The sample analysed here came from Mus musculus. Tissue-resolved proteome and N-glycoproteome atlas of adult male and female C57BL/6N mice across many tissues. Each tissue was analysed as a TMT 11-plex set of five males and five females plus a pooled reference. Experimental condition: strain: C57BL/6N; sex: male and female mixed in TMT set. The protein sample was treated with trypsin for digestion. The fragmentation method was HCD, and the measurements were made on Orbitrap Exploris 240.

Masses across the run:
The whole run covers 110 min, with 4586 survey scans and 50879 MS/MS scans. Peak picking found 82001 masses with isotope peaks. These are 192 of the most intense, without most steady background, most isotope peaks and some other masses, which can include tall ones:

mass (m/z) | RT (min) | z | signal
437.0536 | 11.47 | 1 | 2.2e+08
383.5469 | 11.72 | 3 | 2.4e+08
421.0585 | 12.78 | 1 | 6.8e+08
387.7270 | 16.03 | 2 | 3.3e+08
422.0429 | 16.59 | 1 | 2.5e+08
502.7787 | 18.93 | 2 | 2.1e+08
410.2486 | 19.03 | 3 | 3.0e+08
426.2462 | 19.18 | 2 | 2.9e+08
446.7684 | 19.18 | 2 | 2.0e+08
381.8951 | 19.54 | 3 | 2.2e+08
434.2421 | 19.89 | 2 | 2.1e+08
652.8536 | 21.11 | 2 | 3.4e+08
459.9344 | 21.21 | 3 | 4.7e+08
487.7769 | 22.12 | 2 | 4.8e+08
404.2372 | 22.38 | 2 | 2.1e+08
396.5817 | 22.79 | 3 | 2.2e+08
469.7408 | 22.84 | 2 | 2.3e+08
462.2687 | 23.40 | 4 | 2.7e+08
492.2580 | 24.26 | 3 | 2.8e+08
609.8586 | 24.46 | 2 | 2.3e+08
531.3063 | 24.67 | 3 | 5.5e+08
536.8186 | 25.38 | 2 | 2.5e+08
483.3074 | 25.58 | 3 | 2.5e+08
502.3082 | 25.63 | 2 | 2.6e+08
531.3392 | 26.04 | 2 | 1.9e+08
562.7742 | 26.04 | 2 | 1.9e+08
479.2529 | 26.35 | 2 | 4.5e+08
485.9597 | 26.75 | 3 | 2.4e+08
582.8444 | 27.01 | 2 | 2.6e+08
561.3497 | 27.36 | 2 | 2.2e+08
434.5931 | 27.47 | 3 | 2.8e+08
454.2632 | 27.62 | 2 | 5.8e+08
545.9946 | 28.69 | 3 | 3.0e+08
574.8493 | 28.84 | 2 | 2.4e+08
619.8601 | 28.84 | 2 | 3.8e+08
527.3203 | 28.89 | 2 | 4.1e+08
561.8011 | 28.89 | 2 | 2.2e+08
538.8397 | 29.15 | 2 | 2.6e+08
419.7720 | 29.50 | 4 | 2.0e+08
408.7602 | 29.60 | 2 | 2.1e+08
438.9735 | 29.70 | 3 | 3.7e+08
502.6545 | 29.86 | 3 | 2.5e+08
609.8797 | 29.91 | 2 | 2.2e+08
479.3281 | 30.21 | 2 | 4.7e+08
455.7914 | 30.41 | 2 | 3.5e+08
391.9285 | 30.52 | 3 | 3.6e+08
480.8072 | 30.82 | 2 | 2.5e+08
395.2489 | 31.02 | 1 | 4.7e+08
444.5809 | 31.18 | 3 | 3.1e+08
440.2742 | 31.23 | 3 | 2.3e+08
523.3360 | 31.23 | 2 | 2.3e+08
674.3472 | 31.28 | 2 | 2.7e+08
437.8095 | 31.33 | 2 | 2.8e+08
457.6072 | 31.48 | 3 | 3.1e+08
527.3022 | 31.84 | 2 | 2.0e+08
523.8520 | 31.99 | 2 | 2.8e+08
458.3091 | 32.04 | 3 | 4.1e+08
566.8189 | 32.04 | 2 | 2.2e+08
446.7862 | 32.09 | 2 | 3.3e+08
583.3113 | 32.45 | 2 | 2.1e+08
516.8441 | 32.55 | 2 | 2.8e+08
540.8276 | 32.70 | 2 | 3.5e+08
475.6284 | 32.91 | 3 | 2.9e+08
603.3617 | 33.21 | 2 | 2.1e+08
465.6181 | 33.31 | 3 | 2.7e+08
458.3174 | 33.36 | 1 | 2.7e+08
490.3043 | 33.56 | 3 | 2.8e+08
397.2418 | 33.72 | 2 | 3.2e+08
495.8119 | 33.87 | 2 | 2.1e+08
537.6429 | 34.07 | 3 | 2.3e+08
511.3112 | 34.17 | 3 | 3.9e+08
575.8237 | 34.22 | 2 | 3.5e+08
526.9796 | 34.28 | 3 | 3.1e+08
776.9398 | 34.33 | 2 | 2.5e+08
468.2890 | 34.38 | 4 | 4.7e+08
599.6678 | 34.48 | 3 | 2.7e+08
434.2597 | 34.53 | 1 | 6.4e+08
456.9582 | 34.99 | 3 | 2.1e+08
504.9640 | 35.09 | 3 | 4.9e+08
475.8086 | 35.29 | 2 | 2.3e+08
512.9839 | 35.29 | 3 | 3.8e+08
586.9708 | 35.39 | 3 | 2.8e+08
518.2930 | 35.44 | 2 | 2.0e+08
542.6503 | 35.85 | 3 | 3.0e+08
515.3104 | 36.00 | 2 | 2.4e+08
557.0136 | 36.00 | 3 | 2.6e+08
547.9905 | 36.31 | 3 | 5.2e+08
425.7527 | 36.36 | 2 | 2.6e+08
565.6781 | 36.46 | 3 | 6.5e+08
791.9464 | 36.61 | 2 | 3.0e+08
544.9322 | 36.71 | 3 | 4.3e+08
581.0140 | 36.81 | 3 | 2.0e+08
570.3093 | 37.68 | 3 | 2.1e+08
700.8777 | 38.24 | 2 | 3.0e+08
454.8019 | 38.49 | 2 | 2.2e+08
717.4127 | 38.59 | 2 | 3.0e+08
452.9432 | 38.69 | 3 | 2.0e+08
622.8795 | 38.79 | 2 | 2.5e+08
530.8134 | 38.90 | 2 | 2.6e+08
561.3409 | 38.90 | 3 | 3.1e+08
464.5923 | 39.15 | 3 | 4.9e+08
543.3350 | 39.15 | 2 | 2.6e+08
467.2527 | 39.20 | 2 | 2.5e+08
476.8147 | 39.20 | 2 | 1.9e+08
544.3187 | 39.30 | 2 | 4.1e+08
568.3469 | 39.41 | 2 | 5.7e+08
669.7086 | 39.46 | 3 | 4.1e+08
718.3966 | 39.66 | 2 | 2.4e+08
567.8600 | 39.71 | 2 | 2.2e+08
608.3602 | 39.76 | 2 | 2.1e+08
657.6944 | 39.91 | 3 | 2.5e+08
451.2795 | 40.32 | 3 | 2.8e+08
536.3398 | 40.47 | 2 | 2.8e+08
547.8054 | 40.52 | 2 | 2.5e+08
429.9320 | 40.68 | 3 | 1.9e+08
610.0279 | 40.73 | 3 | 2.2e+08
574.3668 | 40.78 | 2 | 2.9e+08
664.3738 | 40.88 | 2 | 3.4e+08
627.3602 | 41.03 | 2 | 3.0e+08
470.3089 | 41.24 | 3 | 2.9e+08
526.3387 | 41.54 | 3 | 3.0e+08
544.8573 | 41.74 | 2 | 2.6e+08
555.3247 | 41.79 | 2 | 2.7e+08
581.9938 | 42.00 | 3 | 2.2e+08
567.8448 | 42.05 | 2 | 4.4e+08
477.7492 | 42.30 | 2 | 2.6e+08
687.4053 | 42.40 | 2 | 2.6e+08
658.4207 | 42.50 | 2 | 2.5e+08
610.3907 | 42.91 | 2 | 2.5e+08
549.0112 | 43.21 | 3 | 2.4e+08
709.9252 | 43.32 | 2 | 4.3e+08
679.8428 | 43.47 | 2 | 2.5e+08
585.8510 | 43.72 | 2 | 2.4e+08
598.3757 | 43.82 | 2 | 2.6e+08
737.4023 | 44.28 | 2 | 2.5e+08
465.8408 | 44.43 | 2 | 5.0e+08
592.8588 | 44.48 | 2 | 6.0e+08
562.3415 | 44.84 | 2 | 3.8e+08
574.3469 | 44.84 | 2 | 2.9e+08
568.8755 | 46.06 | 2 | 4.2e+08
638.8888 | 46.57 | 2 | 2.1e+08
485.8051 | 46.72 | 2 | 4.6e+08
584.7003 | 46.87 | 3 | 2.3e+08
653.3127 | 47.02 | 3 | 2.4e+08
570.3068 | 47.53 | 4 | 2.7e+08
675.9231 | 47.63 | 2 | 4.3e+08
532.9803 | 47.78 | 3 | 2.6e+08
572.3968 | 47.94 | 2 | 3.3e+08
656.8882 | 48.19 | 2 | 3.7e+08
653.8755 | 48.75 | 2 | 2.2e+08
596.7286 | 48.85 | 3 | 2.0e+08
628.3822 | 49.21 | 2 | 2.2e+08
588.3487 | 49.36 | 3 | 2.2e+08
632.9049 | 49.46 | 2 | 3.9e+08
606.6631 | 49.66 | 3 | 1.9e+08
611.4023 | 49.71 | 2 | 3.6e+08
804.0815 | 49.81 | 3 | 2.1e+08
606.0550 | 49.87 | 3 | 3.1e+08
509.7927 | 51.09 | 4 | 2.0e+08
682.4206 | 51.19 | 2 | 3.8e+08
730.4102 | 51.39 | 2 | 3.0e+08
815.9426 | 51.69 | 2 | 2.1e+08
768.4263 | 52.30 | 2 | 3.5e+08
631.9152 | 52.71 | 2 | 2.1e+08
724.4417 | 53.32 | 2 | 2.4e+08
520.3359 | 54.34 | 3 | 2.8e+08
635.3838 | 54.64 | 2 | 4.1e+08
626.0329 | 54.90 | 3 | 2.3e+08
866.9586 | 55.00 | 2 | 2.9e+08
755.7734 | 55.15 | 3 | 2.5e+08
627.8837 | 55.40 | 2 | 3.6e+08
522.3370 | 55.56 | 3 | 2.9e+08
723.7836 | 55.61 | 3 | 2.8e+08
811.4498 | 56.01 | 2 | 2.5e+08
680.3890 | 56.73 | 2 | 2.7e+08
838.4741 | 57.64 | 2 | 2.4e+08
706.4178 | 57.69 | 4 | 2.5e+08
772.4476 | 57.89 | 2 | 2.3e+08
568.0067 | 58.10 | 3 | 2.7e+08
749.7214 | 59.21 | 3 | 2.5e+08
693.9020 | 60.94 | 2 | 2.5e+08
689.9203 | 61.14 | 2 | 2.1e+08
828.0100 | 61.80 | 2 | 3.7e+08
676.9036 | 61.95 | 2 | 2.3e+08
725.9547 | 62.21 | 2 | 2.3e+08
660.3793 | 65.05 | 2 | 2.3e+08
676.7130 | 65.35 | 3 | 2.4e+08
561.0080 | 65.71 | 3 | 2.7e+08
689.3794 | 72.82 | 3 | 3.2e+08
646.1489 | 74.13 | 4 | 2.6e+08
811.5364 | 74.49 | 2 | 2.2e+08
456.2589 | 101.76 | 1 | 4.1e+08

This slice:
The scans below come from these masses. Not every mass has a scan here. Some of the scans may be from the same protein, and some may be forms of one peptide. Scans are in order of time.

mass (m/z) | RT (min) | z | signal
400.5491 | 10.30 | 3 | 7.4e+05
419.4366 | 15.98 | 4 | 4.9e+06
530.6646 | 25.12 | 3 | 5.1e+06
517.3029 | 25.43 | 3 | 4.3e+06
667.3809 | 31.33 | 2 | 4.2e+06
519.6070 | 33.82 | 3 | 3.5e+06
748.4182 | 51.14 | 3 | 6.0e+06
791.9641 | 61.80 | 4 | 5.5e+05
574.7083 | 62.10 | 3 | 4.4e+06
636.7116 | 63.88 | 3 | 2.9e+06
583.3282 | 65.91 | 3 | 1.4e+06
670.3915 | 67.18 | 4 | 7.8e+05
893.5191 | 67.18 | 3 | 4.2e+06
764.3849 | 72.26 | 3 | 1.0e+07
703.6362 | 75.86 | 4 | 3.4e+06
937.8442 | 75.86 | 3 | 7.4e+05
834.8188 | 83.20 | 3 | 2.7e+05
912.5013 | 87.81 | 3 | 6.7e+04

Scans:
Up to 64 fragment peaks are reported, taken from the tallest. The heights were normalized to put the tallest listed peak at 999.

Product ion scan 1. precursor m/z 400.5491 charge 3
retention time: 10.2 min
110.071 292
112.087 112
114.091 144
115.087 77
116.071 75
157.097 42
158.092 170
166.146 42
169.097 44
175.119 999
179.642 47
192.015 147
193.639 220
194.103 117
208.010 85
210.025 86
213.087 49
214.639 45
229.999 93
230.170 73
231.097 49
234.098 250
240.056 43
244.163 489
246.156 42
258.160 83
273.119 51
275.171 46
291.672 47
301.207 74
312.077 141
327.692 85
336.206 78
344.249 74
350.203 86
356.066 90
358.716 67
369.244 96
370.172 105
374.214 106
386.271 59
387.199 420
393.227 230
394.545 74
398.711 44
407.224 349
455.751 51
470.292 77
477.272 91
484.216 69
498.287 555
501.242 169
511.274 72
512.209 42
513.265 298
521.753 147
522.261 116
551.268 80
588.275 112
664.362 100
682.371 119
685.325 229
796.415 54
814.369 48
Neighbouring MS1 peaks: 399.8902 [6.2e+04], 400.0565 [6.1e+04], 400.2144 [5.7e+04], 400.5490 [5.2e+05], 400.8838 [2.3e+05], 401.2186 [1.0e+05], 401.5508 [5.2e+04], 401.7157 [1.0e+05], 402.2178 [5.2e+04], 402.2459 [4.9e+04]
Proposed sequence: (tmt)-IVC(cam)PNPDR
Certainty: unlikely
Competing matches: (tmt)-LSHDNTGAR - unlikely
Fragment matches under the best match: 175.119 = y1, 387.199 = y3, 194.103 = y3²⁺, 501.242 = y4, 158.092 = y1-NH3, 273.119 = y2-NH3, 370.172 = y3-NH3, 484.216 = y4-NH3, 796.415 = b5-NH3, 394.545 = prec-H2O³⁺, 112.087 = immonium R-NH3, 230.170 = whole tag

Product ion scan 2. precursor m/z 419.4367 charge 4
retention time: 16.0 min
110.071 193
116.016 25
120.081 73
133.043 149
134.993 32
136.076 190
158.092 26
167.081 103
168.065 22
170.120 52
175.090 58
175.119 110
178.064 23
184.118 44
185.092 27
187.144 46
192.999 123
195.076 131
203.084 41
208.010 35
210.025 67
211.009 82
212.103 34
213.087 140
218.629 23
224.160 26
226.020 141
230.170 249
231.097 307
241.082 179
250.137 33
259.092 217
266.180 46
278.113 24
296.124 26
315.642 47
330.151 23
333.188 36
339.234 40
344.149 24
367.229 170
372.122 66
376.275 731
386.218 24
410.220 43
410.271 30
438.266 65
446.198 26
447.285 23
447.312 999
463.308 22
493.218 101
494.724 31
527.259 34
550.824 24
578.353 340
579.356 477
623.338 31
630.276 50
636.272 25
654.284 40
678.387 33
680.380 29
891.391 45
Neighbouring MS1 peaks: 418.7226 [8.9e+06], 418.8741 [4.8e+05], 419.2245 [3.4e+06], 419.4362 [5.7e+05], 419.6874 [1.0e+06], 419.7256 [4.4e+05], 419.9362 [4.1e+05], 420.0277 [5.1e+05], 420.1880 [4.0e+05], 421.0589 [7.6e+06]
Proposed sequence: (tmt)-HC(cam)C(cam)PGGFHC(cam)SAR
Certainty: confident
Competing matches: none
Source protein: Progranulin (Grn, P28798)
Fragment matches: 175.119 = y1, 333.188 = y3, 493.218 = y4, 630.276 = y5, 315.642 = y5²⁺, 891.391 = y8, 446.198 = y8²⁺, 494.724 = y9²⁺, 330.151 = y9³⁺, 367.229 = b1, 184.118 = b1²⁺, 527.259 = b2, 344.149 = b3²⁺, 158.092 = y1-NH3, 339.234 = a1, 110.071 = immonium H, 120.081 = immonium F, 133.043 = immonium C(cam), 230.170 = whole tag

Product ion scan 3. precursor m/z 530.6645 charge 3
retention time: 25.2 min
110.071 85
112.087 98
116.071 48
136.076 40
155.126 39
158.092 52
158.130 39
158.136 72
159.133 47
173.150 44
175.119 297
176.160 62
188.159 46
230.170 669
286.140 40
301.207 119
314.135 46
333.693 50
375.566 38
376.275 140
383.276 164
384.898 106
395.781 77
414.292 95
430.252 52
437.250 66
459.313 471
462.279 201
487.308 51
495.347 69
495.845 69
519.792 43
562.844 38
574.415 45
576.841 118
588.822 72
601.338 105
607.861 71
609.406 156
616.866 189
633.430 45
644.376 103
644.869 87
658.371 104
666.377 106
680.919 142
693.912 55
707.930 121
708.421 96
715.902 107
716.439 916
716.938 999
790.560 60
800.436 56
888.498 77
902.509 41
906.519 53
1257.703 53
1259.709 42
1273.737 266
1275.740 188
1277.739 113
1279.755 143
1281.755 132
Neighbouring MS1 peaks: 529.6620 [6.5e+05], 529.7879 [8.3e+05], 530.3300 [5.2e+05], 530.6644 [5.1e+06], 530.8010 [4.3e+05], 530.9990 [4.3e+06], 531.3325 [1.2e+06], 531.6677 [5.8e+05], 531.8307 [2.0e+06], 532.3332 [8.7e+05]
Proposed sequence: (ac)-GDVEK(tmt)GK(tmt)K(tmt)
Certainty: probable
Competing matches: none
Source protein: Cytochrome c, somatic (Cycs, P62897)
Fragment matches: 376.275 = y1, 790.560 = y3, 395.781 = y3²⁺, 574.415 = y4²⁺, 459.313 = y6³⁺, 314.135 = b3, 800.436 = b5, 607.861 = b7²⁺, 286.140 = a3, 230.170 = whole tag

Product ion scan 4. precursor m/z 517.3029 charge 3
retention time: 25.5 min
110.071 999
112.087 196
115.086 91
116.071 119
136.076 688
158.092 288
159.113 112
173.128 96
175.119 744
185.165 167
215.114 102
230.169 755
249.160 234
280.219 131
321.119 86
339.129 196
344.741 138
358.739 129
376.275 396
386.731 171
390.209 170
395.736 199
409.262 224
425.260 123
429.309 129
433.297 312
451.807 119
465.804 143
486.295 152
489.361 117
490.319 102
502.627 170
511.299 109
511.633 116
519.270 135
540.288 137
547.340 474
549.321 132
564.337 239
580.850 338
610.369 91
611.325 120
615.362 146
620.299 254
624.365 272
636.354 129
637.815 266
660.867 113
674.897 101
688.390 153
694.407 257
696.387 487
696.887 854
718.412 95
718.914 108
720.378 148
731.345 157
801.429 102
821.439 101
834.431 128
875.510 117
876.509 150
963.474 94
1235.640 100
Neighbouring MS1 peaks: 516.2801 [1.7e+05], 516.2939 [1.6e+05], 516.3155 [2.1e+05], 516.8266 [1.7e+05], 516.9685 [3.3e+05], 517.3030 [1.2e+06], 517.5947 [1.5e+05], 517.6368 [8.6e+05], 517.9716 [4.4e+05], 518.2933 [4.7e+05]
Proposed sequence: (tmt)-K(tmt)ETITESAGR
Certainty: confident
Competing matches: none
Source protein: Calcium load-activated calcium channel (Tmco1, Q921L3)
Fragment matches: 175.119 = y1, 390.209 = y4, 620.299 = y6, 834.431 = y8, 963.474 = y9, 358.739 = b2²⁺, 409.262 = b3²⁺, 465.804 = b4²⁺, 580.850 = b6²⁺, 624.365 = b7²⁺, 688.390 = b9²⁺, 158.092 = y1-NH3, 215.114 = y2-NH3, 615.362 = b7-H2O²⁺, 511.299 = prec-H2O³⁺, 112.087 = immonium R-NH3, 230.169 = whole tag, 511.633 = prec-H2O³⁺ isotope

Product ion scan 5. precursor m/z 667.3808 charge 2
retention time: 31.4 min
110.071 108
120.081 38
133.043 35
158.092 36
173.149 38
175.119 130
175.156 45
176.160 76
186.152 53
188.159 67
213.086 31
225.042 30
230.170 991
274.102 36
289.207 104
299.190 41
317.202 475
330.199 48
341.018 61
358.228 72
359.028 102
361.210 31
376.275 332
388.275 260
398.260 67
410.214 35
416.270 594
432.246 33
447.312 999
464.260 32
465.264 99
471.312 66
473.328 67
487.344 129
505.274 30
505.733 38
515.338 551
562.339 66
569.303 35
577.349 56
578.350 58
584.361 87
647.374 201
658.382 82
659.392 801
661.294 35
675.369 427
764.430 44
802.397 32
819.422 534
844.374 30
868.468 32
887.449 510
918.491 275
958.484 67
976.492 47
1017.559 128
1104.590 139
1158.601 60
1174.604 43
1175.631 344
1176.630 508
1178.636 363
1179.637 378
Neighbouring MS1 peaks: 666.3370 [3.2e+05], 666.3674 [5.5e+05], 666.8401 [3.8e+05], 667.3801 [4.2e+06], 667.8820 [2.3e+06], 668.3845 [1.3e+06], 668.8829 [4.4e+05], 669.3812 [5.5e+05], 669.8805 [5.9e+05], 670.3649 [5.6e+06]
Proposed sequence: (tmt)-SVVC(cam)PDAK(tmt)
Certainty: confident
Competing matches: none
Source protein: Progranulin (Grn, P28798)
Fragment matches: 376.275 = y1, 447.312 = y2, 562.339 = y3, 659.392 = y4, 330.199 = y4²⁺, 819.422 = y5, 410.214 = y5²⁺, 918.491 = y6, 1017.559 = y7, 317.202 = b1, 416.270 = b2, 515.338 = b3, 675.369 = b4, 887.449 = b6, 958.484 = b7, 802.397 = y5-NH3, 398.260 = b2-H2O, 289.207 = a1, 388.275 = a2, 487.344 = a3, 647.374 = a4, 213.086 = int PD, 133.043 = immonium C(cam), 230.170 = whole tag

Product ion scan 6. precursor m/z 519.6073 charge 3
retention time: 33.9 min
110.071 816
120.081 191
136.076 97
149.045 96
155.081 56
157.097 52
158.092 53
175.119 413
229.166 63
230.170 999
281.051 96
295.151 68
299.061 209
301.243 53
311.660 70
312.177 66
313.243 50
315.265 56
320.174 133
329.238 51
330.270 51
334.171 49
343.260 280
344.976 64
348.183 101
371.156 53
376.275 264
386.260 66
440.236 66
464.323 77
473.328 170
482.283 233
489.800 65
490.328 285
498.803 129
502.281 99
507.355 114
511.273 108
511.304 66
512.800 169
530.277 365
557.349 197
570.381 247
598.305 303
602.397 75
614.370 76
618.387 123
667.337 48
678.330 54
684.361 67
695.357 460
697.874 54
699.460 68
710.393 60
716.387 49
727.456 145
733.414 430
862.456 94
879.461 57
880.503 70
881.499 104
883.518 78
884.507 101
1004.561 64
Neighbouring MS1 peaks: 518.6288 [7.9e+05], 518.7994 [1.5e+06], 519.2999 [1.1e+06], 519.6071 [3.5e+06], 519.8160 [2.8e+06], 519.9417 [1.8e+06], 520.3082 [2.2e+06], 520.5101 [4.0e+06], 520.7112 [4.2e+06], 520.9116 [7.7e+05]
Proposed sequence: (tmt)-LFQDEPSAQHR
Certainty: confident
Competing matches: none
Source protein: Kallikrein 1-related peptidase b22 (Klk1b22, P15948)
Fragment matches: 175.119 = y1, 312.177 = y2, 440.236 = y3, 511.273 = y4, 598.305 = y5, 695.357 = y6, 348.183 = y6²⁺, 618.387 = b3, 733.414 = b4, 862.456 = b5, 158.092 = y1-NH3, 295.151 = y2-NH3, 678.330 = y6-NH3, 716.387 = b4-NH3, 110.071 = immonium H, 120.081 = immonium F, 230.170 = whole tag

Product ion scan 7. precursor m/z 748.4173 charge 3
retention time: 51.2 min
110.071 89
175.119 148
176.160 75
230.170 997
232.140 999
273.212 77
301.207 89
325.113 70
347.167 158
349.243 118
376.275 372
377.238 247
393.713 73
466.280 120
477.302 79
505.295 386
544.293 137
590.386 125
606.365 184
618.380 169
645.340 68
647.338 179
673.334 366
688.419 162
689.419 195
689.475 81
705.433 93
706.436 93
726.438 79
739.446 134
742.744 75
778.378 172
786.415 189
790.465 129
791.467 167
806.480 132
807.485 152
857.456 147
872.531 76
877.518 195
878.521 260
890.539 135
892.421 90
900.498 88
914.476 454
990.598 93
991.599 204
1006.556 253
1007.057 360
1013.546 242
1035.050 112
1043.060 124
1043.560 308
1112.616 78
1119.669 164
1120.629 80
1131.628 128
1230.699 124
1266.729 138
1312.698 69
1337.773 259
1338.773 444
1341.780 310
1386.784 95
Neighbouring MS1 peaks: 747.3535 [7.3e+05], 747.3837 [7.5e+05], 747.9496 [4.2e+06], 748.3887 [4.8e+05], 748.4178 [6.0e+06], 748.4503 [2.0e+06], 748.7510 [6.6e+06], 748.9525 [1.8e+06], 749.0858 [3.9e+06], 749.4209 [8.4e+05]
Proposed sequence: no reliable match
Part of the spectrum fits: (tmt)-FQIATVTEK(tmt) (2+), giving 376.275 = y1, 505.295 = b2, 606.365 = y3, 618.380 = b3, 689.419 = b4, 705.433 = y4, 790.465 = b5, 806.480 = y5, 877.518 = y6, 990.598 = y7

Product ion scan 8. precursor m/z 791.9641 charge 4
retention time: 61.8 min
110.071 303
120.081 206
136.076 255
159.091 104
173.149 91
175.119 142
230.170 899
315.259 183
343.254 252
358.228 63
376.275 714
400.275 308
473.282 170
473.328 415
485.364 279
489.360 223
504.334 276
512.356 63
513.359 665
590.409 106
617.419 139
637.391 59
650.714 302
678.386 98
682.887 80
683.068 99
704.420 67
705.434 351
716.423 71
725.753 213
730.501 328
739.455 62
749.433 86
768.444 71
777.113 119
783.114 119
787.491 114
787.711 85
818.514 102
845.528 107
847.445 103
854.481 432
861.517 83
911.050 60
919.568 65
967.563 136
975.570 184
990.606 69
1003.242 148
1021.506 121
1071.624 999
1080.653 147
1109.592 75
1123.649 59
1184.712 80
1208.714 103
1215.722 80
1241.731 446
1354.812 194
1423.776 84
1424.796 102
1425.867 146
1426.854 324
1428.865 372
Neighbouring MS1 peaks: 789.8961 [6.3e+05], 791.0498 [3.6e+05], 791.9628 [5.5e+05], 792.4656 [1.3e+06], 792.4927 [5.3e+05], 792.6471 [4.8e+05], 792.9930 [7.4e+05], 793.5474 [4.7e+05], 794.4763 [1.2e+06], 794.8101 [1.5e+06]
Proposed sequence: (tmt)-EK(tmt)LC(cam)FLDK(tmt)VEPQATISEIK(tmt)
Certainty: confident
Competing matches: none
Source protein: Very-long-chain enoyl-CoA reductase (Tecr, Q9CY27)
Fragment matches: 376.275 = y1, 489.360 = y2, 705.434 = y4, 818.514 = y5, 919.568 = y6, 990.606 = y7, 1215.722 = y9, 682.887 = b7²⁺, 861.517 = b8²⁺, 911.050 = b9²⁺, 975.570 = b10²⁺, 650.714 = b10³⁺, 683.068 = b11³⁺, 725.753 = b12³⁺, 1123.649 = b13²⁺, 749.433 = b13³⁺, 783.114 = b14³⁺, 787.711 = prec-NH3⁴⁺, 120.081 = immonium F, 230.170 = whole tag

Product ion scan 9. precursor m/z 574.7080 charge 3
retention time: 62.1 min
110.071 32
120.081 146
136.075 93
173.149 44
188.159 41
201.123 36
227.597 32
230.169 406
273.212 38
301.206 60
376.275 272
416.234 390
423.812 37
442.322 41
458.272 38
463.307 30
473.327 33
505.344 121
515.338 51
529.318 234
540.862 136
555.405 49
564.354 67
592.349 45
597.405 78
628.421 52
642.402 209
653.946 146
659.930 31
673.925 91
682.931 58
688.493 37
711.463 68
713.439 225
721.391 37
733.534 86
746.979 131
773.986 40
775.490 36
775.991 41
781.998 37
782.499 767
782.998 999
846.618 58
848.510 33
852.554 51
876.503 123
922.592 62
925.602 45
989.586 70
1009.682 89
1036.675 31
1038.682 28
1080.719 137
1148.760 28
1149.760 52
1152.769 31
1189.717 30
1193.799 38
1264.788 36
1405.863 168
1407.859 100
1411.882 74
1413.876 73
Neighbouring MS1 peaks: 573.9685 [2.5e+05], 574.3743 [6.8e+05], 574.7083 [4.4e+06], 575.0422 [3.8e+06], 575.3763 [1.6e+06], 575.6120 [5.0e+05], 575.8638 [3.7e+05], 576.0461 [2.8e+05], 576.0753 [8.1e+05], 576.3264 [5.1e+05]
Proposed sequence: (tmt)-ADLIAYLK(tmt)K(tmt)
Certainty: confident
Competing matches: none
Source protein: Cytochrome c, somatic (Cycs, P62897)
Fragment matches: 376.275 = y1, 733.534 = y2, 846.618 = y3, 423.812 = y3²⁺, 1009.682 = y4, 505.344 = y4²⁺, 1080.719 = y5, 540.862 = y5²⁺, 1193.799 = y6, 597.405 = y6²⁺, 653.946 = y7²⁺, 711.463 = y8²⁺, 301.206 = b1, 416.234 = b2, 529.318 = b3, 642.402 = b4, 713.439 = b5, 876.503 = b6, 989.586 = b7, 673.925 = b8²⁺, 273.212 = a1, 848.510 = a6, 136.075 = immonium Y, 230.169 = whole tag

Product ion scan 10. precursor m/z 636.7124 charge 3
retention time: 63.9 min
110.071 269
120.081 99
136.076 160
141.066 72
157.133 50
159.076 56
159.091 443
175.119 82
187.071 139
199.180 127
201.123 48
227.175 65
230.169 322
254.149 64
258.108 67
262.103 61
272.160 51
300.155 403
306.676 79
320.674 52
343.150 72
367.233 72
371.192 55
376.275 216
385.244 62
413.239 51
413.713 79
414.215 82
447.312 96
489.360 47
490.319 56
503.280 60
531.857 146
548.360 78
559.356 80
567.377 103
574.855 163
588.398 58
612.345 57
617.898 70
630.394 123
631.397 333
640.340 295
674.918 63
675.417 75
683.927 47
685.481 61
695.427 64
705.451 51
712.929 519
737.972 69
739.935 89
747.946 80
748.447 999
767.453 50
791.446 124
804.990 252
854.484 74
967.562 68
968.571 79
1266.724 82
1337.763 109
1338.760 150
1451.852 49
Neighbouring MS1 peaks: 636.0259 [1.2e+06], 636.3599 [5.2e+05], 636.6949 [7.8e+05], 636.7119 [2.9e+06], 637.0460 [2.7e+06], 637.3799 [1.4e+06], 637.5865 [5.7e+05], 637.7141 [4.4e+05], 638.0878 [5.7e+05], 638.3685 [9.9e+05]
Proposed sequence: ADLIAYLK(tmt)K(tmt)ATNE
Certainty: confident
Competing matches: none
Source protein: Cytochrome c, somatic (Cycs, P62897)
Fragment matches: 262.103 = y2, 791.446 = y5, 574.855 = y6²⁺, 631.397 = y7²⁺, 712.929 = y8²⁺, 748.447 = y9²⁺, 804.990 = y10²⁺, 187.071 = b2, 300.155 = b3, 413.239 = b4, 737.972 = b9²⁺, 739.935 = y9-NH3²⁺, 159.076 = a2, 272.160 = a3, 385.244 = a4, 199.180 = int LI-CO, 227.175 = int LI, 705.451 = int AYLK(tmt), 136.076 = immonium Y, 230.169 = whole tag

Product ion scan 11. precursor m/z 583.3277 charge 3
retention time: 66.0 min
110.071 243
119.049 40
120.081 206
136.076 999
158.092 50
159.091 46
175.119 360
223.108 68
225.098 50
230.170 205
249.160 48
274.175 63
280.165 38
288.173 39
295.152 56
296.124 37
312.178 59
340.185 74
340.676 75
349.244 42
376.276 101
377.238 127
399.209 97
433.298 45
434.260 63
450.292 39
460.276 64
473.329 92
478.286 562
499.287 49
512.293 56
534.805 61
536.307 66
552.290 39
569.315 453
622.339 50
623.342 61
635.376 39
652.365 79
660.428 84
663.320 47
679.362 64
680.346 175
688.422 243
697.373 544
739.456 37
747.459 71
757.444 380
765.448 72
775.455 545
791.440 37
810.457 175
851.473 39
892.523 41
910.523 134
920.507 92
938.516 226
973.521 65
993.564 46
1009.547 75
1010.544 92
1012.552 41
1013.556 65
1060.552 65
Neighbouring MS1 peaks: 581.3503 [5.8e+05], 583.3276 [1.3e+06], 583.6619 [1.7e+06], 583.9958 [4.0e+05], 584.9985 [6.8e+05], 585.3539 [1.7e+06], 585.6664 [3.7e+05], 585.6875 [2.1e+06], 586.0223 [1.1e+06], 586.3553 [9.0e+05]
Proposed sequence: (tmt)-FTPLSYIQGLSHR
Certainty: confident
Competing matches: none
Source protein: Calcium load-activated calcium channel (Tmco1, Q921L3)
Fragment matches: 175.119 = y1, 312.178 = y2, 399.209 = y3, 512.293 = y4, 569.315 = y5, 697.373 = y6, 810.457 = y7, 973.521 = y8, 1060.552 = y9, 377.238 = b1, 478.286 = b2, 688.422 = b4, 775.455 = b5, 938.516 = b6, 158.092 = y1-NH3, 295.152 = y2-NH3, 552.290 = y5-NH3, 679.362 = y6-H2O, 680.346 = y6-NH3, 340.185 = y6-H2O²⁺, 340.676 = y6-NH3²⁺, 460.276 = b2-H2O, 757.444 = b5-H2O, 920.507 = b6-H2O, 349.244 = a1, 450.292 = a2, 660.428 = a4, 747.459 = a5, 910.523 = a6, 225.098 = int SH, 110.071 = immonium H, 120.081 = immonium F, 136.076 = immonium Y, 230.170 = whole tag

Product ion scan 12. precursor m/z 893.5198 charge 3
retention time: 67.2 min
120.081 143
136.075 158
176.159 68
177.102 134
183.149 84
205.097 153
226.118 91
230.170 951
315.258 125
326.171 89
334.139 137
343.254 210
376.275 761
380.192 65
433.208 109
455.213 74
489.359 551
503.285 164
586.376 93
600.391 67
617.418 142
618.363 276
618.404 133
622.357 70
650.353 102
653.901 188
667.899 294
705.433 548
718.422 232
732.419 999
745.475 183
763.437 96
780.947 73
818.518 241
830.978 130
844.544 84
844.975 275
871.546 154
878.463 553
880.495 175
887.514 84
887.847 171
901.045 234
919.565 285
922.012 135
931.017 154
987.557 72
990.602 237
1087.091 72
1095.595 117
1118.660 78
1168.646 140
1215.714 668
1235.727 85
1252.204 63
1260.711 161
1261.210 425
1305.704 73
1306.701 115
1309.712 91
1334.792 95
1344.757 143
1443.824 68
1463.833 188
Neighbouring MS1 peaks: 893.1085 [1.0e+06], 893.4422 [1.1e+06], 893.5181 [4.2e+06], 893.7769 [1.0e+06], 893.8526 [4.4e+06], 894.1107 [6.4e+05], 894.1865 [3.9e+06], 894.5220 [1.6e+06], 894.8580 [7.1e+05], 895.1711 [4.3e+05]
Relative to scan 8, this peptide measures about 486.29 Da lighter. Recurring here: that scan's y1, y2, y4, y5, y6, y7 and y9. Shifted by that mass, divided by the ion's charge: that scan's b8²⁺ to 618.363 (b6²⁺ here), b9²⁺ to 667.899 (b7²⁺ here), b10²⁺ to 732.419 (b8²⁺ here), b13²⁺ to 880.495 (b11²⁺ here).
Proposed sequence: (tmt)-LC(cam)FLDK(tmt)VEPQATISEIK(tmt)
Certainty: confident
Competing matches: none
Source protein: Very-long-chain enoyl-CoA reductase (Tecr, Q9CY27)
Fragment matches: 376.275 = y1, 489.359 = y2, 618.404 = y3, 705.433 = y4, 818.518 = y5, 919.565 = y6, 990.602 = y7, 1118.660 = y8, 1215.714 = y9, 1344.757 = y10, 1443.824 = y11, 901.045 = y12²⁺, 1168.646 = y16²⁺, 343.254 = b1, 503.285 = b2, 650.353 = b3, 763.437 = b4, 878.463 = b5, 1235.727 = b6, 618.363 = b6²⁺, 1334.792 = b7, 667.899 = b7²⁺, 1463.833 = b8, 732.419 = b8²⁺, 780.947 = b9²⁺, 844.975 = b10²⁺, 880.495 = b11²⁺, 931.017 = b12²⁺, 987.557 = b13²⁺, 1095.595 = b15²⁺, 600.391 = y3-H2O, 922.012 = b12-H2O²⁺, 1087.091 = b15-NH3²⁺, 315.258 = a1, 622.357 = a3, 887.514 = prec-H2O³⁺, 887.847 = prec-NH3³⁺, 226.118 = int PQ, 326.171 = int VEP, 586.376 = int LDK(tmt), 120.081 = immonium F, 230.170 = whole tag

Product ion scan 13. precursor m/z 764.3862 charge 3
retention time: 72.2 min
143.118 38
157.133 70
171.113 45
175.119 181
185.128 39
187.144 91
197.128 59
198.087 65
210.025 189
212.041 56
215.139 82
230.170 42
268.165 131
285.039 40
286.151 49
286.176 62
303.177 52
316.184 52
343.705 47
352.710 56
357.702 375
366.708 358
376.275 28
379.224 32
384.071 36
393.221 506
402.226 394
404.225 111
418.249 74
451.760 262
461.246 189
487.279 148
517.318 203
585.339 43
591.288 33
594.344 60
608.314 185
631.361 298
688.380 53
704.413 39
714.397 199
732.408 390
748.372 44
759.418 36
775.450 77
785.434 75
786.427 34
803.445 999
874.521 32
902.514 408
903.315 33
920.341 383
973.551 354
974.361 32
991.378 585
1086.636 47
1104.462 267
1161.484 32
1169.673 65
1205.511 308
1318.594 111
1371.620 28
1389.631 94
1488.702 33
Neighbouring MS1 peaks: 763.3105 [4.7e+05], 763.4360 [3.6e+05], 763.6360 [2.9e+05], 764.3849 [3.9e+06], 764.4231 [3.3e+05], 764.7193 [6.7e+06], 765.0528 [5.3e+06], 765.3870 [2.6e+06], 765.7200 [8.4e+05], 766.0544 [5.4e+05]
Proposed sequence: none found

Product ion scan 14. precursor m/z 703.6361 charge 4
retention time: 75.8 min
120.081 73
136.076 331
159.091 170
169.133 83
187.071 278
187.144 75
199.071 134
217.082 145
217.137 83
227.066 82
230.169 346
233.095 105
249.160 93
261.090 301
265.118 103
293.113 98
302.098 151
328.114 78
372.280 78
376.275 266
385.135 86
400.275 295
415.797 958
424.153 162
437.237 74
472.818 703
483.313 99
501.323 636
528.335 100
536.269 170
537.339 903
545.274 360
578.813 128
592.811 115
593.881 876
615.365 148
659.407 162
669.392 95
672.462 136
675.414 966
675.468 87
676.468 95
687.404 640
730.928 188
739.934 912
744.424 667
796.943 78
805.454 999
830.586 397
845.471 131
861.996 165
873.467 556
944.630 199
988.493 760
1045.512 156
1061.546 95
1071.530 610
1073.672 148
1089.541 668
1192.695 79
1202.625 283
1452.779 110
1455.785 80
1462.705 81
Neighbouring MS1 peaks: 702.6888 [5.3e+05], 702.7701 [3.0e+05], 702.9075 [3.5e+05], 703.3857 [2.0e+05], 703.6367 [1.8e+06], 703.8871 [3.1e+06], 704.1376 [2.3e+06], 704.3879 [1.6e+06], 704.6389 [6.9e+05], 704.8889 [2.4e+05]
Proposed sequence: (tmt)-GITWGEDTLMEYLENPK(tmt)K(tmt)
Certainty: confident
Competing matches: none
Source protein: Cytochrome c, somatic (Cycs, P62897)
Fragment matches: 376.275 = y1, 830.586 = y3, 415.797 = y3²⁺, 944.630 = y4, 472.818 = y4²⁺, 1073.672 = y5, 537.339 = y5²⁺, 593.881 = y6²⁺, 675.414 = y7²⁺, 739.934 = y8²⁺, 805.454 = y9²⁺, 861.996 = y10²⁺, 400.275 = b2, 501.323 = b3, 687.404 = b4, 744.424 = b5, 873.467 = b6, 988.493 = b7, 1089.541 = b8, 1202.625 = b9, 1462.705 = b11, 528.335 = y5-H2O²⁺, 730.928 = y8-H2O²⁺, 796.943 = y9-NH3²⁺, 483.313 = b3-H2O, 669.392 = b4-H2O, 1071.530 = b8-H2O, 372.280 = a2, 659.407 = a4, 845.471 = a6, 1061.546 = a8, 187.071 = int GE, 199.071 = int DT-H2O, 217.082 = int DT, 233.095 = int ME-CO, 261.090 = int ME, 265.118 = int EY-CO, 293.113 = int EY, 302.098 = int GED, 424.153 = int MEY, 136.076 = immonium Y, 159.091 = immonium W, 230.169 = whole tag

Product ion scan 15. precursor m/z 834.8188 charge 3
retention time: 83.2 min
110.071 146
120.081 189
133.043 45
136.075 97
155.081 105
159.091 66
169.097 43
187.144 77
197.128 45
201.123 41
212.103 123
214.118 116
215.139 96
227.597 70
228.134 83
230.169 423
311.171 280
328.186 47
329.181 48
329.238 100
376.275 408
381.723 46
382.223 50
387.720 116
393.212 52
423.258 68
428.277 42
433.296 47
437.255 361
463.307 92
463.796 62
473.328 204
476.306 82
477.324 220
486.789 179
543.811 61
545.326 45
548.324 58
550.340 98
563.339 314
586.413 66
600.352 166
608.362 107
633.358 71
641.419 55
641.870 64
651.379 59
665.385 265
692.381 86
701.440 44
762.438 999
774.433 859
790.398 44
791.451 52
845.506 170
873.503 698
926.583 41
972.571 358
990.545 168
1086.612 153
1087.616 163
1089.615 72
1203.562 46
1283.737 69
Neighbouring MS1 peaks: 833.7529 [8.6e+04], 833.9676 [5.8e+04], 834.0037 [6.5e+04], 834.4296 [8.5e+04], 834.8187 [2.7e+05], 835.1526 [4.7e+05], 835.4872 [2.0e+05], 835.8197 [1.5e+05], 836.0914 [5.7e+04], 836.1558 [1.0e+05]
Proposed sequence: (tmt)-VFSPNVVNLTLVDLPGMTK(tmt)
Certainty: confident
Competing matches: none
Source protein: Dynamin-1-like protein (Dnm1l, Q8K1M6)
Fragment matches: 376.275 = y1, 477.324 = y2, 608.362 = y3, 665.385 = y4, 762.438 = y5, 381.723 = y5²⁺, 990.545 = y7, 1089.615 = y8, 1087.616 = y18²⁺, 329.238 = b1, 476.306 = b2, 563.339 = b3, 774.433 = b5, 873.503 = b6, 972.571 = b7, 1086.612 = b8, 545.326 = b3-H2O, 845.506 = a6, 155.081 = int PG, 187.144 = int LT-CO, 197.128 = int LT-H2O, 212.103 = int PN, 214.118 = int NV, 215.139 = int LT, 228.134 = int NL, 311.171 = int PNV, 328.186 = int LVD, 329.181 = int NLT, 120.081 = immonium F, 230.169 = whole tag

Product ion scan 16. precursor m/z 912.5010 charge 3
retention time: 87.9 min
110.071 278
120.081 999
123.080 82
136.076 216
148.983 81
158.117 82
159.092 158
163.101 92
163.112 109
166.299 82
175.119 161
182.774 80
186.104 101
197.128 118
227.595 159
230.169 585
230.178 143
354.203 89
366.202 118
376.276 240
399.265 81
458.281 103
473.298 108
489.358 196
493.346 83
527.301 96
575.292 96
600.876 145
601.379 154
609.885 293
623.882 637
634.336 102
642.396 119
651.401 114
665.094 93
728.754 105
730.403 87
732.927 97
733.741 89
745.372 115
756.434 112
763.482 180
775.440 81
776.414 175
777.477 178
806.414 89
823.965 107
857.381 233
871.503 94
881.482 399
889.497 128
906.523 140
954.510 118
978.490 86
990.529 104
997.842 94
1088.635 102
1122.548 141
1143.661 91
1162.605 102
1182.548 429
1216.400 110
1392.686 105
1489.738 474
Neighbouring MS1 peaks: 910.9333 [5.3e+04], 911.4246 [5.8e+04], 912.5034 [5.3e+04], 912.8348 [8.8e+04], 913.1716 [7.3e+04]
Proposed sequence: (tmt)-LDGNFLK(tmt)PPIPLDLMMC(cam)FR
Certainty: probable
Competing matches: none
Source protein: Prolargin (Prelp, Q9JK53)
Fragment matches: 175.119 = y1, 857.381 = y6, 1182.548 = y9, 1392.686 = y11, 1489.738 = y12, 745.372 = y12²⁺, 458.281 = b2, 776.414 = b5, 889.497 = b6, 623.882 = b7²⁺, 777.477 = b10²⁺, 120.081 = immonium F, 230.169 = whole tag

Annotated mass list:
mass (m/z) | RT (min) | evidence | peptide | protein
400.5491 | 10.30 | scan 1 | (tmt)-IVC(cam)PNPDR (only a guess) | -
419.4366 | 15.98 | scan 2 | (tmt)-HC(cam)C(cam)PGGFHC(cam)SAR | Grn
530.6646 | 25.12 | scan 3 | (ac)-GDVEK(tmt)GK(tmt)K(tmt) | Cycs
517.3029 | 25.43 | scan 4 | (tmt)-K(tmt)ETITESAGR | Tmco1
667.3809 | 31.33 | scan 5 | (tmt)-SVVC(cam)PDAK(tmt) | Grn
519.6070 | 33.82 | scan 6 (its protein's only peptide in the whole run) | (tmt)-LFQDEPSAQHR | Klk1b22 (rests on one peptide)
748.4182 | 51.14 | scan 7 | unassigned | -
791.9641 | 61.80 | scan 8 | (tmt)-EK(tmt)LC(cam)FLDK(tmt)VEPQATISEIK(tmt) | Tecr
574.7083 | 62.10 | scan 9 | (tmt)-ADLIAYLK(tmt)K(tmt) | Cycs
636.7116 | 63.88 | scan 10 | ADLIAYLK(tmt)K(tmt)ATNE | Cycs
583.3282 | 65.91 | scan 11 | (tmt)-FTPLSYIQGLSHR | Tmco1
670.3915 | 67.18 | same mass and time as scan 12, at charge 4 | (tmt)-LC(cam)FLDK(tmt)VEPQATISEIK(tmt) | Tecr
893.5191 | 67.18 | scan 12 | (tmt)-LC(cam)FLDK(tmt)VEPQATISEIK(tmt) | Tecr
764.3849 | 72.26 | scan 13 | unassigned | -
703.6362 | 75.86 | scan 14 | (tmt)-GITWGEDTLMEYLENPK(tmt)K(tmt) | Cycs
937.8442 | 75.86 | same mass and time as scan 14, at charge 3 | (tmt)-GITWGEDTLMEYLENPK(tmt)K(tmt) | Cycs
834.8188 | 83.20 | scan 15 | (tmt)-VFSPNVVNLTLVDLPGMTK(tmt) | Dnm1l
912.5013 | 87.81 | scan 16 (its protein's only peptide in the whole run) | (tmt)-LDGNFLK(tmt)PPIPLDLMMC(cam)FR | Prelp (rests on one peptide)

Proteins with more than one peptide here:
- Scans 2 and 5: 2 peptides of Progranulin (Grn, P28798). These scans cover residues 204-211 and 553-564 of its 589 residues.
- Scans 3, 9, 10 and 14: 4 peptides of Cytochrome c, somatic (Cycs, P62897). These scans cover residues 2-9, 57-74 and 93-105 of its 105 residues.
- Scans 4 and 11: 2 peptides of Calcium load-activated calcium channel (Tmco1, Q921L3). These scans cover residues 54-63 and 119-131 of its 188 residues.
- Scans 8 and 12: 2 peptides of Very-long-chain enoyl-CoA reductase (Tecr, Q9CY27). These scans cover residues 15-33 of its 308 residues.